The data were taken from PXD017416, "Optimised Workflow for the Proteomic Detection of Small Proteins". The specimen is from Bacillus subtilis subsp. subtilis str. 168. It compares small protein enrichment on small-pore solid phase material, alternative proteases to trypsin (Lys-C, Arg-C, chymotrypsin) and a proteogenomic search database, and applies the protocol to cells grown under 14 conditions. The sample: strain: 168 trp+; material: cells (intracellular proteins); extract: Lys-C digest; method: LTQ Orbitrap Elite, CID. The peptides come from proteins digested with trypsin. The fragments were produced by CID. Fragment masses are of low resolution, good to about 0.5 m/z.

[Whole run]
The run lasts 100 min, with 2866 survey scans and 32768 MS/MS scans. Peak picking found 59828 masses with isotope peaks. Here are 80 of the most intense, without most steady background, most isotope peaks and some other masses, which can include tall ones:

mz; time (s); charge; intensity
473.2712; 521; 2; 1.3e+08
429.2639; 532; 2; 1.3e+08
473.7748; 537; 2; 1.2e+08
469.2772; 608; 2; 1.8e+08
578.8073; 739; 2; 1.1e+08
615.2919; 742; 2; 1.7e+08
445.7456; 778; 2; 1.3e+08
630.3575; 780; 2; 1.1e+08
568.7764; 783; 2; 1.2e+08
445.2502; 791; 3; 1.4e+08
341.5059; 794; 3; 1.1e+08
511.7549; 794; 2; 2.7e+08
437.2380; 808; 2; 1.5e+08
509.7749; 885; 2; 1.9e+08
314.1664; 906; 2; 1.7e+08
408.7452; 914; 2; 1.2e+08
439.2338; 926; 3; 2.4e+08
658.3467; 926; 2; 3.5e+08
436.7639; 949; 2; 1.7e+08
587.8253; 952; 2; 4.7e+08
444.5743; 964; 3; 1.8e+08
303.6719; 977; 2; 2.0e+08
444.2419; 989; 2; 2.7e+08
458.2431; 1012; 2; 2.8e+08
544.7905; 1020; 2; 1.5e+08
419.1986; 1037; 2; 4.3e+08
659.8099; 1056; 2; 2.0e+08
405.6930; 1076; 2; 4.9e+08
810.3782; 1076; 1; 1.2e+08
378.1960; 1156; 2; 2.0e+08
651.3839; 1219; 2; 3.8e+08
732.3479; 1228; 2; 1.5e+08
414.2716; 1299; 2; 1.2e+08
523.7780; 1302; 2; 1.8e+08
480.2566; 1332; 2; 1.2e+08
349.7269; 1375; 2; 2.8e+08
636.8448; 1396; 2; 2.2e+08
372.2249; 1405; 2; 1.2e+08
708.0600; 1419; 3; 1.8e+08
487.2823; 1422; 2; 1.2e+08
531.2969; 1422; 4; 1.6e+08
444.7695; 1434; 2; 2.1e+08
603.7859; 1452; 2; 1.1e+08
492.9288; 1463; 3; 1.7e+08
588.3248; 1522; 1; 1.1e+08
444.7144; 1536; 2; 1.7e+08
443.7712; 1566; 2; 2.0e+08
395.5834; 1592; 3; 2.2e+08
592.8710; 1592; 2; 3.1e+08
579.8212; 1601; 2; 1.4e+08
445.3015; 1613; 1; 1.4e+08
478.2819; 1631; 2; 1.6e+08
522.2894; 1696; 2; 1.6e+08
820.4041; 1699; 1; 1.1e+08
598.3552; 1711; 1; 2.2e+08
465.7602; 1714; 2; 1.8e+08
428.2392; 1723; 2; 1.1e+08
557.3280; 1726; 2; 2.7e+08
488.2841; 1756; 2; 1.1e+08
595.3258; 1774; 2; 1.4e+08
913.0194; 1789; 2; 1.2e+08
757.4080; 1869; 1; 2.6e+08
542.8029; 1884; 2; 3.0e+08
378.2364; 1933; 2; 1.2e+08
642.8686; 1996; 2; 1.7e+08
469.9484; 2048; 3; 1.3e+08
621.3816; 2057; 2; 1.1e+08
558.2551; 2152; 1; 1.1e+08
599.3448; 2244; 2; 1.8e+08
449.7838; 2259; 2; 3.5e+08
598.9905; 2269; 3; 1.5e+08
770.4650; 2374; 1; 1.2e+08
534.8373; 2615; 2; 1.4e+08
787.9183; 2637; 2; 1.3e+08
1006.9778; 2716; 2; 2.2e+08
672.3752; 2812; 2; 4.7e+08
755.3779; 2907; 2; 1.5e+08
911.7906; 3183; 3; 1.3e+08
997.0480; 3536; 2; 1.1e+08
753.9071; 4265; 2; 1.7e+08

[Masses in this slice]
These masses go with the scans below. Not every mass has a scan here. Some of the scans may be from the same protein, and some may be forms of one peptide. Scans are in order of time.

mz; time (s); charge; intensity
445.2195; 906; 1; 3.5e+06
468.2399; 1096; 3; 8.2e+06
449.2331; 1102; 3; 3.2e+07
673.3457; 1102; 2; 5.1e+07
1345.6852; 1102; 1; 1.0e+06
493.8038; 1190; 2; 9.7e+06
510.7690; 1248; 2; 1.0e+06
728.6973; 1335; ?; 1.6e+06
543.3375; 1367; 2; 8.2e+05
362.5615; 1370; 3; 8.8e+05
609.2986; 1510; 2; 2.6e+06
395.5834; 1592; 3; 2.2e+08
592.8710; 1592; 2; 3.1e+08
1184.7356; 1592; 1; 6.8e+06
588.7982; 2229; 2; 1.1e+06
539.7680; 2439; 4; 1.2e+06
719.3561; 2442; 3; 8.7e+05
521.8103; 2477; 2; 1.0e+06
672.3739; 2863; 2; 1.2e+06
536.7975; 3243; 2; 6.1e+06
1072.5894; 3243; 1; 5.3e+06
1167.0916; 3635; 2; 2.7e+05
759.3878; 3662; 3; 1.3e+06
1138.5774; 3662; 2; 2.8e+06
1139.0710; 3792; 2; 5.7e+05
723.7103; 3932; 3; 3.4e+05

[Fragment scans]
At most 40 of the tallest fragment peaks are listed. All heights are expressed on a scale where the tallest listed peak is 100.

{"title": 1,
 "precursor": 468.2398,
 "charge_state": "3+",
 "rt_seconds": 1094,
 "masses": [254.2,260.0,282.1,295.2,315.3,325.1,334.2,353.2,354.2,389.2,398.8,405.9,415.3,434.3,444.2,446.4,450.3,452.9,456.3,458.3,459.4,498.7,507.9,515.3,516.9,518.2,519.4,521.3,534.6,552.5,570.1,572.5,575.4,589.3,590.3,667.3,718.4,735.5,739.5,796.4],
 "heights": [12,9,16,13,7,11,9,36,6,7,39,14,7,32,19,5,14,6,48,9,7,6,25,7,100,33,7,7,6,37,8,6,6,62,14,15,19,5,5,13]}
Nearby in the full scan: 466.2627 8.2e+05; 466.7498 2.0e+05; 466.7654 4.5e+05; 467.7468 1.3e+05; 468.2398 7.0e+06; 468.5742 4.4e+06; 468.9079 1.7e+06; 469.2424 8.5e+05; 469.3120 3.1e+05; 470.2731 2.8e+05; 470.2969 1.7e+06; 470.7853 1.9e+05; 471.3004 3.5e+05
Interpreted peaks: [(260.0, "y2"), (389.2, "y3"), (518.2, "y4"), (589.3, "y5"), (295.2, "y5++"), (718.4, "y6"), (452.9, "y7++"), (516.9, "y8++"), (552.5, "y9++"), (282.1, "b3-H2O"), (353.2, "b4-H2O"), (667.3, "b6-H2O"), (334.2, "b6-H2O++"), (796.4, "b7-H2O"), (398.8, "b7-H2O++"), (434.3, "b8-H2O++"), (498.7, "b9-H2O++"), (507.9, "b9++ or y8-H2O++"), (354.2, "b4-H2O isotope"), (590.3, "y5 isotope")]
Possible sequences:
* EGIAKE[Carbamidomethyl]EAEELK, probability 0.65
* EGIAK[Carbamidomethyl]EEAEELK, probability 0.20
From: Large ribosomal subunit protein bL12 (rplL, P02394)

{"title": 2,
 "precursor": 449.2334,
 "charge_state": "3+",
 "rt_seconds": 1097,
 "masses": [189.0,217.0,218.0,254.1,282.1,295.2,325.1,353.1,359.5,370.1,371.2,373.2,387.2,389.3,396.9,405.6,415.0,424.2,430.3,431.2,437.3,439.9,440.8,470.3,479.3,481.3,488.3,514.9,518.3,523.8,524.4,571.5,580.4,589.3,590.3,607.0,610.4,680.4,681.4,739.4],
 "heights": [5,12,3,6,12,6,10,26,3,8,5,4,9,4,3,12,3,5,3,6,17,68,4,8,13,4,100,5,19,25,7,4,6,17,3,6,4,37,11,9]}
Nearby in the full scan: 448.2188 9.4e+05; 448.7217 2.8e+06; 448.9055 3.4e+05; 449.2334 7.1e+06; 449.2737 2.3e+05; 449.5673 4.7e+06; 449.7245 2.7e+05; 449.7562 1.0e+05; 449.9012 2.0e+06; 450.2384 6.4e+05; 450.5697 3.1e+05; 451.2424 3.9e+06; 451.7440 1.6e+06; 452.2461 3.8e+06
Interpreted peaks: [(389.3, "y3"), (518.3, "y4"), (589.3, "y5"), (295.2, "y5++"), (424.2, "y7++"), (488.3, "y8++"), (523.8, "y9++"), (580.4, "y10++"), (282.1, "b3-H2O"), (353.1, "b4-H2O"), (481.3, "b5-H2O"), (739.4, "b7-H2O"), (370.1, "b7-H2O++"), (405.6, "b8-H2O++"), (479.3, "b9++ or y8-H2O++"), (590.3, "y5 isotope")]
Possible sequences:
* EGIAKEEAEELK, probability 0.99
From: Large ribosomal subunit protein bL12 (rplL, P02394)

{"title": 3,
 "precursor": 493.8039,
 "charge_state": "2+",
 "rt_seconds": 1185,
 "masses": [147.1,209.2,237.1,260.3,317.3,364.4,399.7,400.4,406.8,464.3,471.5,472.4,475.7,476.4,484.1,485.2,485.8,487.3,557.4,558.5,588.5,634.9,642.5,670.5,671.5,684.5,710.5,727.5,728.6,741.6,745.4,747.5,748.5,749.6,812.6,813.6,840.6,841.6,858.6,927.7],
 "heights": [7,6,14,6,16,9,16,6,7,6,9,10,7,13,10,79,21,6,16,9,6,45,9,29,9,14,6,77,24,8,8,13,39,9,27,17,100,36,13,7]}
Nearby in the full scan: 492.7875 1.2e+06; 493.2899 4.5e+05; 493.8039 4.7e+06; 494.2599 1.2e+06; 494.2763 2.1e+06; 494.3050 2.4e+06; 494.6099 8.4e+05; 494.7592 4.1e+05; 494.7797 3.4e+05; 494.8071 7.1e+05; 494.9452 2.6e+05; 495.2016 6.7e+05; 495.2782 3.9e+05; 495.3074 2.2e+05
Interpreted peaks: [(147.1, "y1"), (260.3, "y2"), (317.3, "y3"), (487.3, "y5"), (588.5, "y6"), (557.4, "b5"), (670.5, "b6"), (727.5, "b7"), (364.4, "b7++"), (840.6, "b8"), (684.5, "y7-NH3"), (406.8, "y8-H2O++"), (710.5, "b7-NH3"), (472.4, "a4"), (812.6, "y8-H2O or a8"), (485.2, "parent-H2O++"), (671.5, "b6 isotope"), (728.6, "b7 isotope"), (841.6, "b8 isotope")]
Possible sequences:
* REITGLGLK, probability 0.99
From: Large ribosomal subunit protein bL12 (rplL, P02394)

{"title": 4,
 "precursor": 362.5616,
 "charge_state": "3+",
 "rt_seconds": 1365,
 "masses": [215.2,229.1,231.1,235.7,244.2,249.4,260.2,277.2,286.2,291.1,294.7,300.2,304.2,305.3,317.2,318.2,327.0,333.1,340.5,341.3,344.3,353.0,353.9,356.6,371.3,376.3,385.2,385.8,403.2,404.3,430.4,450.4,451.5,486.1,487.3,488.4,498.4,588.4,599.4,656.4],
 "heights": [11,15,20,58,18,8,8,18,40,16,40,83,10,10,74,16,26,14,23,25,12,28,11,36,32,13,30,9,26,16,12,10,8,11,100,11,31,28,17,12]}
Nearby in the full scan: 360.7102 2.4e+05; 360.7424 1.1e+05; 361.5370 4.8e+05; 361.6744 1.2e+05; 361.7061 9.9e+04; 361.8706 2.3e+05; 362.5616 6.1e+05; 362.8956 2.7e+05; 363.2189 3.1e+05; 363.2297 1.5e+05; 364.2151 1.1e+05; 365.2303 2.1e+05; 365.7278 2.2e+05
Compared with scan 3, the neutral mass is about 99.07 Da heavier. Recurring here: scan 3's y2, y3, y5 and y6. Shifted by that mass: that scan's b5 to 656.4 (b6 here).
Interpreted peaks: [(260.2, "y2"), (317.2, "y3"), (430.4, "y4"), (487.3, "y5"), (244.2, "y5++"), (588.4, "y6"), (294.7, "y6++"), (498.4, "b4"), (599.4, "b5"), (300.2, "b5++"), (656.4, "b6"), (385.2, "b3 or b7++"), (356.6, "parent-H2O+++"), (488.4, "y5 isotope")]
Possible sequences:
* VREITGLGLK, probability 0.99
From: Large ribosomal subunit protein bL12 (rplL, P02394)

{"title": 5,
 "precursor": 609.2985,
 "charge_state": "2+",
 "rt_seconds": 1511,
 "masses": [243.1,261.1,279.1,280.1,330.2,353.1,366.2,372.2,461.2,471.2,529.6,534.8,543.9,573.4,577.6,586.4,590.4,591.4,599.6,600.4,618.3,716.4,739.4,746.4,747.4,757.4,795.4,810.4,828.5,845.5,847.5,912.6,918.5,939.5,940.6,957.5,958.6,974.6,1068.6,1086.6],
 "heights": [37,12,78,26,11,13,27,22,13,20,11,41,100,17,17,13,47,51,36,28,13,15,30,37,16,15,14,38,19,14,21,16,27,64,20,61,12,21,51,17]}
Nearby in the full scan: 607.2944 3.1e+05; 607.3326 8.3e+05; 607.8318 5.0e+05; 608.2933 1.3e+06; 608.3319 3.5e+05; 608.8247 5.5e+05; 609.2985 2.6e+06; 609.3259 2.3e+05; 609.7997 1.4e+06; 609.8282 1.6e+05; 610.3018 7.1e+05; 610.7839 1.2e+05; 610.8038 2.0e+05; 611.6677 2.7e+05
Interpreted peaks: [(261.1, "y2"), (461.2, "y4"), (590.4, "y5"), (847.5, "y7"), (918.5, "y8"), (757.4, "b7"), (828.5, "b8"), (957.5, "b9"), (1086.6, "b10"), (543.9, "b10++"), (372.2, "y3-H2O"), (739.4, "b7-H2O"), (810.4, "b8-H2O"), (939.5, "b9-H2O"), (1068.6, "b10-H2O"), (940.6, "b9-H2O isotope"), (958.6, "b9 isotope")]
Possible sequences:
* EGIAKEEAEEL, probability 0.99
From: Large ribosomal subunit protein bL12 (rplL, P02394)

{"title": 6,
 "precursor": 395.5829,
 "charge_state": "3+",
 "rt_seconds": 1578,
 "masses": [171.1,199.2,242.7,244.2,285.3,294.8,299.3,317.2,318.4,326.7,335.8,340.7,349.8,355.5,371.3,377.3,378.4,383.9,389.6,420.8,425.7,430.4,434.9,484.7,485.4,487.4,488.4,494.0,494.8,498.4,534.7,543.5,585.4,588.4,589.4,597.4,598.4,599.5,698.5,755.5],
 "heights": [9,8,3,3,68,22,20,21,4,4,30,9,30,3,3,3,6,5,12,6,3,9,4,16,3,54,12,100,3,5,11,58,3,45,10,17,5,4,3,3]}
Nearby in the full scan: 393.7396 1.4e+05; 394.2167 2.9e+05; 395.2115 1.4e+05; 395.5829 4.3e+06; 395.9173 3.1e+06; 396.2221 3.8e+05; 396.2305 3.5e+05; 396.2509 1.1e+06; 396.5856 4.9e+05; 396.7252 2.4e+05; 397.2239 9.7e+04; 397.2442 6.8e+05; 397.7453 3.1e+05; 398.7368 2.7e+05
Compared with scan 4, the neutral mass is about 99.06 Da heavier. Shared peaks include scan 4's y3, y4, y5, y5++, y6 and y6++. Shifted by that mass, divided by the ion's charge: scan 4's b4 to 597.4 (b5 here), b5 to 698.5 (b6 here), b5++ to 349.8 (b6++ here), b6 to 755.5 (b7 here).
Interpreted peaks: [(317.2, "y3"), (430.4, "y4"), (487.4, "y5"), (244.2, "y5++"), (588.4, "y6"), (294.8, "y6++"), (494.0, "y9++"), (543.5, "y10++"), (199.2, "b2"), (242.7, "b4++"), (597.4, "b5"), (698.5, "b6"), (349.8, "b6++"), (755.5, "b7"), (378.4, "b7++"), (434.9, "b8++"), (340.7, "b6-H2O++"), (171.1, "a2"), (299.3, "b5++ or y3-H2O"), (389.6, "parent-H2O+++"), (488.4, "y5 isotope"), (589.4, "y6 isotope"), (598.4, "b5 isotope")]
Possible sequences:
* VVREITGLGLK, probability 0.99
From: Large ribosomal subunit protein bL12 (rplL, P02394)

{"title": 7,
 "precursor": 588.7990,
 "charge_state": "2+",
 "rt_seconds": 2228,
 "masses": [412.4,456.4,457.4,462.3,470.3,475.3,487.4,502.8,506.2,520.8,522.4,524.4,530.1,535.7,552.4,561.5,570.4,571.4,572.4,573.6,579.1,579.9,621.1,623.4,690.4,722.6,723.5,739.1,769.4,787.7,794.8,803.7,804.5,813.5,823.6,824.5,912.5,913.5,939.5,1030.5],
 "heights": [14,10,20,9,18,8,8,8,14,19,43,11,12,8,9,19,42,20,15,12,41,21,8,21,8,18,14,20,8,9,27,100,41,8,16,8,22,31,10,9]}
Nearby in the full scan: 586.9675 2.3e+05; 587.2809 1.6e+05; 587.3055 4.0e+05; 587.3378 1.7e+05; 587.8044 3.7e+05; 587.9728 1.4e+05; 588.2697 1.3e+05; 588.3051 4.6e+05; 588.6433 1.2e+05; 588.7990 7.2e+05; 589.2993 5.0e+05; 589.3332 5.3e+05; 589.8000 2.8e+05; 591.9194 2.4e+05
Interpreted peaks: [(462.3, "y4"), (690.4, "y6"), (502.8, "y9++"), (487.4, "b5"), (1030.5, "b10"), (769.4, "b8-NH3"), (579.9, "parent-H2O++")]
Possible sequences:
* GDSLNDIAMIK, probability 0.85
From: 5-amino-6-(5-phospho-D-ribitylamino)uracil phosphatase YcsE (ycsE, P42962)

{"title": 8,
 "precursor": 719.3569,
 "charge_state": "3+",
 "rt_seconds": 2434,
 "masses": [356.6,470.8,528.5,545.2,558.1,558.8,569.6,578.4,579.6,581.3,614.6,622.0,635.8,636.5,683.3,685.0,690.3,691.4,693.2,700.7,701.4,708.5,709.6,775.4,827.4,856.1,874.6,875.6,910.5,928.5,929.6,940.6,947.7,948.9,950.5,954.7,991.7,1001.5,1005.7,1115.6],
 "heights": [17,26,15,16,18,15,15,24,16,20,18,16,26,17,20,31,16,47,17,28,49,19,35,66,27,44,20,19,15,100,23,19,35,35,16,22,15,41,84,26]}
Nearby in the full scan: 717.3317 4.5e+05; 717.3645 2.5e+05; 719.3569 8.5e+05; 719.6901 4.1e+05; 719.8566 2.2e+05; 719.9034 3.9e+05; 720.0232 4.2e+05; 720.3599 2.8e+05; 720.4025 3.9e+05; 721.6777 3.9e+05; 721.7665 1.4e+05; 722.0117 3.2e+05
Interpreted peaks: [(827.4, "y6"), (928.5, "y7"), (578.4, "y9++"), (691.4, "y11++"), (775.4, "b6"), (1001.5, "b8"), (1115.6, "b9"), (856.1, "b14++"), (948.9, "b15++"), (1005.7, "b16++"), (910.5, "y7-H2O"), (929.6, "y7 isotope")]
Possible sequences:
* VWRGEFPENITDHEWLK, probability 0.99
From: 5-amino-6-(5-phospho-D-ribitylamino)uracil phosphatase YcsE (ycsE, P42962)

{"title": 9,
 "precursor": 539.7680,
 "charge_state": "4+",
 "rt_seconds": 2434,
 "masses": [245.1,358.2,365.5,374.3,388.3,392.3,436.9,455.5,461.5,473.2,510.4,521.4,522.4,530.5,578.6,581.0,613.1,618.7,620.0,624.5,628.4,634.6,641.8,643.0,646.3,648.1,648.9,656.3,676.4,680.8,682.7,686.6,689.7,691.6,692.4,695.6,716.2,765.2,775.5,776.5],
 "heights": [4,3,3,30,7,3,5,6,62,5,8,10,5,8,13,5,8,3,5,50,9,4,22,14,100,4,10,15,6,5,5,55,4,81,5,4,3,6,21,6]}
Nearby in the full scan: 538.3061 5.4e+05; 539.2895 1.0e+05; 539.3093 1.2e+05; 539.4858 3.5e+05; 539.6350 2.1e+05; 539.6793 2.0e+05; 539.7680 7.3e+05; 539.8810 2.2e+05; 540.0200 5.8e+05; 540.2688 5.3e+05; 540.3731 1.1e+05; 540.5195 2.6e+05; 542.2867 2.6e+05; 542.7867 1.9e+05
Same neutral mass as scan 8, in a different charge state and at about the same time. Recurring here: scan 8's b6, y9++ and y11++.
Interpreted peaks: [(521.4, "y8++"), (578.6, "y9++"), (691.6, "y11++"), (461.5, "y11+++"), (765.2, "y12++"), (510.4, "y12+++"), (624.5, "y15+++"), (686.6, "y16+++"), (628.4, "b5"), (775.5, "b6"), (656.3, "b11-H2O++"), (776.5, "b6 isotope")]
Possible sequences:
* VWRGEFPENITDHEWLK, probability 0.90
From: 5-amino-6-(5-phospho-D-ribitylamino)uracil phosphatase YcsE (ycsE, P42962)

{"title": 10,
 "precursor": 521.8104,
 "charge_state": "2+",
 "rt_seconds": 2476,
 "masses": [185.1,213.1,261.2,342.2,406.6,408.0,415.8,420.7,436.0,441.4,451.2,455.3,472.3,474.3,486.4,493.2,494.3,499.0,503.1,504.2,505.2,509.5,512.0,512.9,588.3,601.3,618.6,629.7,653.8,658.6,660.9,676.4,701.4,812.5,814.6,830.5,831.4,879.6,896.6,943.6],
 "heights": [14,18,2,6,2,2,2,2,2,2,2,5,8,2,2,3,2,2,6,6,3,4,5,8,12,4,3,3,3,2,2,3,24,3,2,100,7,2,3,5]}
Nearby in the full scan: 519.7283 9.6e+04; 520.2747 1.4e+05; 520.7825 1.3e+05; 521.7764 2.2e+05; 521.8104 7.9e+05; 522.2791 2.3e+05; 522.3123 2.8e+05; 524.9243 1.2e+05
Interpreted peaks: [(474.3, "y4"), (588.3, "y5"), (701.4, "y6"), (830.5, "y7"), (943.6, "y8"), (472.3, "y8++"), (213.1, "b2"), (455.3, "b4"), (896.6, "b8"), (812.5, "y7-H2O"), (879.6, "b8-NH3"), (185.1, "a2"), (512.9, "parent-H2O++"), (831.4, "y7 isotope")]
Possible sequences:
* VLELNDLVK, probability 0.99
From: Large ribosomal subunit protein bL12 (rplL, P02394)

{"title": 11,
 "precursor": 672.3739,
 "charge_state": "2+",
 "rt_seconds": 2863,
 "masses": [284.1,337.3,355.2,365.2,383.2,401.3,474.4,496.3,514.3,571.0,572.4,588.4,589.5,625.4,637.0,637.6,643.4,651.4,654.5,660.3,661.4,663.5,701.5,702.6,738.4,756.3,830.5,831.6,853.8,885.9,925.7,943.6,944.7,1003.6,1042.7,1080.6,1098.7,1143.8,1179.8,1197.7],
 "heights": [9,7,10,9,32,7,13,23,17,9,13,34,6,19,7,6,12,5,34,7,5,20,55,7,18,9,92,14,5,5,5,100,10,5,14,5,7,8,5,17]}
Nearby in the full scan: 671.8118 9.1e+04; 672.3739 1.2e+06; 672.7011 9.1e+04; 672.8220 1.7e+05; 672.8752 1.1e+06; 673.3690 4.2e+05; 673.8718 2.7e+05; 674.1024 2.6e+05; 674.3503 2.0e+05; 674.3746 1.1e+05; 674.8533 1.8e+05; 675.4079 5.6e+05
Relative to scan 10, this peptide measures about 301.13 Da heavier. Recurring here: that scan's y4, y5, y6, y7 and y8. Shifted by that mass: scan 10's b2 to 514.3 (b5 here), b4 to 756.3 (b7 here), b8 to 1197.7 (b11 here).
Interpreted peaks: [(474.4, "y4"), (588.4, "y5"), (701.5, "y6"), (830.5, "y7"), (943.6, "y8"), (1042.7, "y9"), (1143.8, "y10"), (572.4, "y10++"), (401.3, "b4"), (514.3, "b5"), (643.4, "b6"), (756.3, "b7"), (1098.7, "b10"), (1197.7, "b11"), (925.7, "y8-H2O"), (284.1, "b3-H2O"), (383.2, "b4-H2O"), (496.3, "b5-H2O"), (625.4, "b6-H2O"), (738.4, "b7-H2O"), (1080.6, "b10-H2O"), (1179.8, "b11-H2O"), (663.5, "parent-H2O++"), (589.5, "y5 isotope"), (702.6, "y6 isotope"), (831.6, "y7 isotope"), (944.7, "y8 isotope")]
Possible sequences:
* EATVLELNDLVK, probability 0.99
From: Large ribosomal subunit protein bL12 (rplL, P02394)

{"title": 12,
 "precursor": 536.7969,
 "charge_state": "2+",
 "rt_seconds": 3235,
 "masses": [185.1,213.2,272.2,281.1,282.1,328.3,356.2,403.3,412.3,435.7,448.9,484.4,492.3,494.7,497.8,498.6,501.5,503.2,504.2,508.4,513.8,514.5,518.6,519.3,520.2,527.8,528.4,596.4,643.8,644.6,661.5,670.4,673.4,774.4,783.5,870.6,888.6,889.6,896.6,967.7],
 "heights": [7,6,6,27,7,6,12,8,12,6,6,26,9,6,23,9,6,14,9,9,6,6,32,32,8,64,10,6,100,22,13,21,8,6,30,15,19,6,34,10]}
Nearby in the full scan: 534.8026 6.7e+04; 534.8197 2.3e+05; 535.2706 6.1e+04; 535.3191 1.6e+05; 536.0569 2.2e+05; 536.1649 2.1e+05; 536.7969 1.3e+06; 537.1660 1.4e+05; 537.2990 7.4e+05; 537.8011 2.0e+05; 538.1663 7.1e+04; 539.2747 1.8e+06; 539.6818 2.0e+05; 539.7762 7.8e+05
Interpreted peaks: [(403.3, "y4"), (661.5, "y6"), (774.4, "y7"), (888.6, "y8"), (185.1, "b2"), (412.3, "b4"), (670.4, "b6"), (783.5, "b7"), (896.6, "b8"), (967.7, "b9"), (272.2, "y3-H2O"), (870.6, "y8-H2O"), (527.8, "parent-H2O++"), (889.6, "y8 isotope")]
Possible sequences:
* ALNIEEIIAS, probability 0.99
From: Large ribosomal subunit protein bL12 (rplL, P02394)

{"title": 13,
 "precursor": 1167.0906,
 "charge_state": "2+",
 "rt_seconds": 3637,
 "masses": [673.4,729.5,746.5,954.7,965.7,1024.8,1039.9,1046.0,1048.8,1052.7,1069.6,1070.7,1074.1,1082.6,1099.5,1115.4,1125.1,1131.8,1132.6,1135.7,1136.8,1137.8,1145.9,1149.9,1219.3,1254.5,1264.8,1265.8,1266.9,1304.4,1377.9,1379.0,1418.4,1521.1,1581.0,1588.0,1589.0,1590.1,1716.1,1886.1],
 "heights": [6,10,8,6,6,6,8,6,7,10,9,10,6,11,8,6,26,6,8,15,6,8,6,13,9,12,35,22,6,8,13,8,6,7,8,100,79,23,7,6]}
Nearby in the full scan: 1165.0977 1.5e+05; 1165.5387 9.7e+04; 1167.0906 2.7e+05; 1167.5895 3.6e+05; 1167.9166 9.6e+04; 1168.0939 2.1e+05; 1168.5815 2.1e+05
Interpreted peaks: [(673.4, "y5"), (1048.8, "y8"), (1135.7, "y9"), (1264.8, "y10"), (1377.9, "y11"), (1588.0, "y13"), (1716.1, "y14"), (1886.1, "y16"), (746.5, "b7"), (1069.6, "b10"), (729.5, "b7-NH3"), (1052.7, "b10-NH3"), (1136.8, "y9 isotope"), (1265.8, "y10 isotope"), (1379.0, "y11 isotope"), (1589.0, "y13 isotope")]
Possible sequences:
* MSNDGLQPLIESDFIE[Carbamidomethyl]IVQK, probability 0.25
* MSNDGLQPLIESD[Carbamidomethyl]FIEIVQK, probability 0.10
From: D-3-phosphoglycerate dehydrogenase (serA, P35136), if the peptide is right

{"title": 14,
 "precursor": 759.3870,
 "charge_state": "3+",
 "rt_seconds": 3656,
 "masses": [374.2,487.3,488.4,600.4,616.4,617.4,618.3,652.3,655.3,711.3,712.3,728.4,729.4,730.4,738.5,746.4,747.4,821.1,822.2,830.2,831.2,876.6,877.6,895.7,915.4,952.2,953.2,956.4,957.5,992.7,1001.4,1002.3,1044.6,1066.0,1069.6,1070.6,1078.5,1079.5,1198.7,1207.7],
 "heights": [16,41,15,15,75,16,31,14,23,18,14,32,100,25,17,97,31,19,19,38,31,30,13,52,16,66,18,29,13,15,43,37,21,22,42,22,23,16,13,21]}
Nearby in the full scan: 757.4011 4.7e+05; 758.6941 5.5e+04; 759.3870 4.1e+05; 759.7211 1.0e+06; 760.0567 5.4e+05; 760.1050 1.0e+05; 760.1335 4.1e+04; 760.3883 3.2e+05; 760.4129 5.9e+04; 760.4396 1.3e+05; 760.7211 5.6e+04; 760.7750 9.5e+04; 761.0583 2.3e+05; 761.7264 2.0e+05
Interpreted peaks: [(374.2, "y3"), (487.3, "y4"), (616.4, "y5"), (729.4, "y6"), (876.6, "y7"), (1078.5, "y9"), (1207.7, "y10"), (830.2, "y14++"), (915.4, "y16++"), (618.3, "b6"), (746.4, "b7"), (956.4, "b9"), (1069.6, "b10"), (1198.7, "b11"), (895.7, "b16++"), (952.2, "b17++"), (1001.4, "b18++"), (1066.0, "b19++"), (821.1, "y14-H2O++"), (992.7, "b18-H2O++"), (488.4, "y4 isotope"), (617.4, "y5 isotope"), (730.4, "y6 isotope"), (747.4, "b7 isotope"), (877.6, "y7 isotope"), (957.5, "b9 isotope"), (1070.6, "b10 isotope"), (1079.5, "y9 isotope")]
Possible sequences:
* MSNDGLQPLIESDFIEIVQK, probability 0.99
From: D-3-phosphoglycerate dehydrogenase (serA, P35136)

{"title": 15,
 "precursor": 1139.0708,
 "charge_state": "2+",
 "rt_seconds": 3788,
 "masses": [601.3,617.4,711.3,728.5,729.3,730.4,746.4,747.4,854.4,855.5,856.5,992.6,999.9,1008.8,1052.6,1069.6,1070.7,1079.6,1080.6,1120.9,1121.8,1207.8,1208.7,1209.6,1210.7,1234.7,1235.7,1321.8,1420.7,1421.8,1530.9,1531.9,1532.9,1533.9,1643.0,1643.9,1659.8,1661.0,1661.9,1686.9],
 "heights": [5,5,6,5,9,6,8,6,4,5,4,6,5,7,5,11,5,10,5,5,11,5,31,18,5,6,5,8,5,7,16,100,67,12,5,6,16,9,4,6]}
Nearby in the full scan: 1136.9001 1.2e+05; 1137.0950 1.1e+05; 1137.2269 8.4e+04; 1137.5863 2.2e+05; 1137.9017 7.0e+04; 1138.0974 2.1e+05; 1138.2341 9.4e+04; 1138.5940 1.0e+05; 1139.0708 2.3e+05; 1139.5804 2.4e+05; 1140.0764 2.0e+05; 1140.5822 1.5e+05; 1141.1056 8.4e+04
Interpreted peaks: [(617.4, "y5"), (992.6, "y8"), (1079.6, "y9"), (1208.7, "y10"), (1321.8, "y11"), (1531.9, "y13"), (1659.8, "y14"), (746.4, "b7"), (1069.6, "b10"), (601.3, "b6-NH3"), (728.5, "b7-H2O"), (729.3, "b7-NH3"), (1052.6, "b10-NH3"), (1643.9, "b15-NH3"), (1070.7, "b10 isotope"), (1080.6, "y9 isotope"), (1209.6, "y10 isotope"), (1532.9, "y13 isotope")]
Possible sequences:
* MSNDGLQPLIESDFIEIVQ[Deamidated]K, probability 0.85
From: D-3-phosphoglycerate dehydrogenase (serA, P35136)

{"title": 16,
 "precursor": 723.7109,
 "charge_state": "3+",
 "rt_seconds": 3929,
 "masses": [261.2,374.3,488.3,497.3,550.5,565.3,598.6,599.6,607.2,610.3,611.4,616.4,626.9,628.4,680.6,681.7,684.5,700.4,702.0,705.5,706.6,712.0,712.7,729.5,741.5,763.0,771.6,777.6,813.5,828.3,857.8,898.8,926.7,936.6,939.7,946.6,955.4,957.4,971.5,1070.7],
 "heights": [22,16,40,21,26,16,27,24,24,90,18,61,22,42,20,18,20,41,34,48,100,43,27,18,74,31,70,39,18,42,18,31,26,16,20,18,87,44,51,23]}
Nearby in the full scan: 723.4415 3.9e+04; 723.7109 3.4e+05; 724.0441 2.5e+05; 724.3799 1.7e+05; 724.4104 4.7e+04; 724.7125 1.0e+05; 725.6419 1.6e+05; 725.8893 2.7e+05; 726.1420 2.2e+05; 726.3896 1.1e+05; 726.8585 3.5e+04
Interpreted peaks: [(488.3, "y4"), (957.4, "y8"), (771.6, "y13++"), (828.3, "y14++"), (898.8, "y16++"), (628.4, "b7"), (607.2, "b12++"), (497.3, "b6-H2O"), (610.3, "b7-H2O"), (611.4, "b7-H2O isotope")]
Possible sequences:
* LGAMAAIEIVKDPDTREPDK, probability 0.80

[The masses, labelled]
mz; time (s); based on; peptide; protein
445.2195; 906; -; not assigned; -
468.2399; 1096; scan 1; EGIAKE[Carbamidomethyl]EAEELK (site uncertain); rplL
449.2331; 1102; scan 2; EGIAKEEAEELK; rplL
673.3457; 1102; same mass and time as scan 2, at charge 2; EGIAKEEAEELK; rplL
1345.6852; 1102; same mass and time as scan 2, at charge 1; EGIAKEEAEELK; rplL
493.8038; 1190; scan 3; REITGLGLK; rplL
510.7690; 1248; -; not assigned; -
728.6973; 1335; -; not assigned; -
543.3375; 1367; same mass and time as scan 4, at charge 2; VREITGLGLK; rplL
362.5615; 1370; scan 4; VREITGLGLK; rplL
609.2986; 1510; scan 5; EGIAKEEAEEL; rplL
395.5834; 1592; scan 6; VVREITGLGLK; rplL
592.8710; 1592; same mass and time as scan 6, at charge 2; VVREITGLGLK; rplL
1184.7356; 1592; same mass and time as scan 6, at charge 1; VVREITGLGLK; rplL
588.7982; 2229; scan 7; GDSLNDIAMIK; ycsE
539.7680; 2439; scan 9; VWRGEFPENITDHEWLK; ycsE
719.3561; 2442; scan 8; VWRGEFPENITDHEWLK; ycsE
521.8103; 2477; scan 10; VLELNDLVK; rplL
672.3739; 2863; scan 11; EATVLELNDLVK; rplL
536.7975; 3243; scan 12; ALNIEEIIAS; rplL
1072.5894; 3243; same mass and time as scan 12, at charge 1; ALNIEEIIAS; rplL
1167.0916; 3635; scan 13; MSNDGLQPLIESDFIE[Carbamidomethyl]IVQK (only a guess); serA, if the peptide is right
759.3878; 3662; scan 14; MSNDGLQPLIESDFIEIVQK; serA
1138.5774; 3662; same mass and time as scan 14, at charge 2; MSNDGLQPLIESDFIEIVQK; serA
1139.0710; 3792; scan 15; MSNDGLQPLIESDFIEIVQ[Deamidated]K; serA
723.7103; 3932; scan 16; LGAMAAIEIVKDPDTREPDK (uncertain); -

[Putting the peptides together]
- Scans 1, 2, 3, 4, 5, 6, 10, 11 and 12: 8 peptides of Large ribosomal subunit protein bL12 (rplL, P02394). These scans cover residues 2-11, 14-25, 74-84 and 99-110 of its 123 residues.
- Scans 7, 8 and 9: 2 peptides of 5-amino-6-(5-phospho-D-ribitylamino)uracil phosphatase YcsE (ycsE, P42962). These scans cover residues 118-134 and 199-209 of its 249 residues.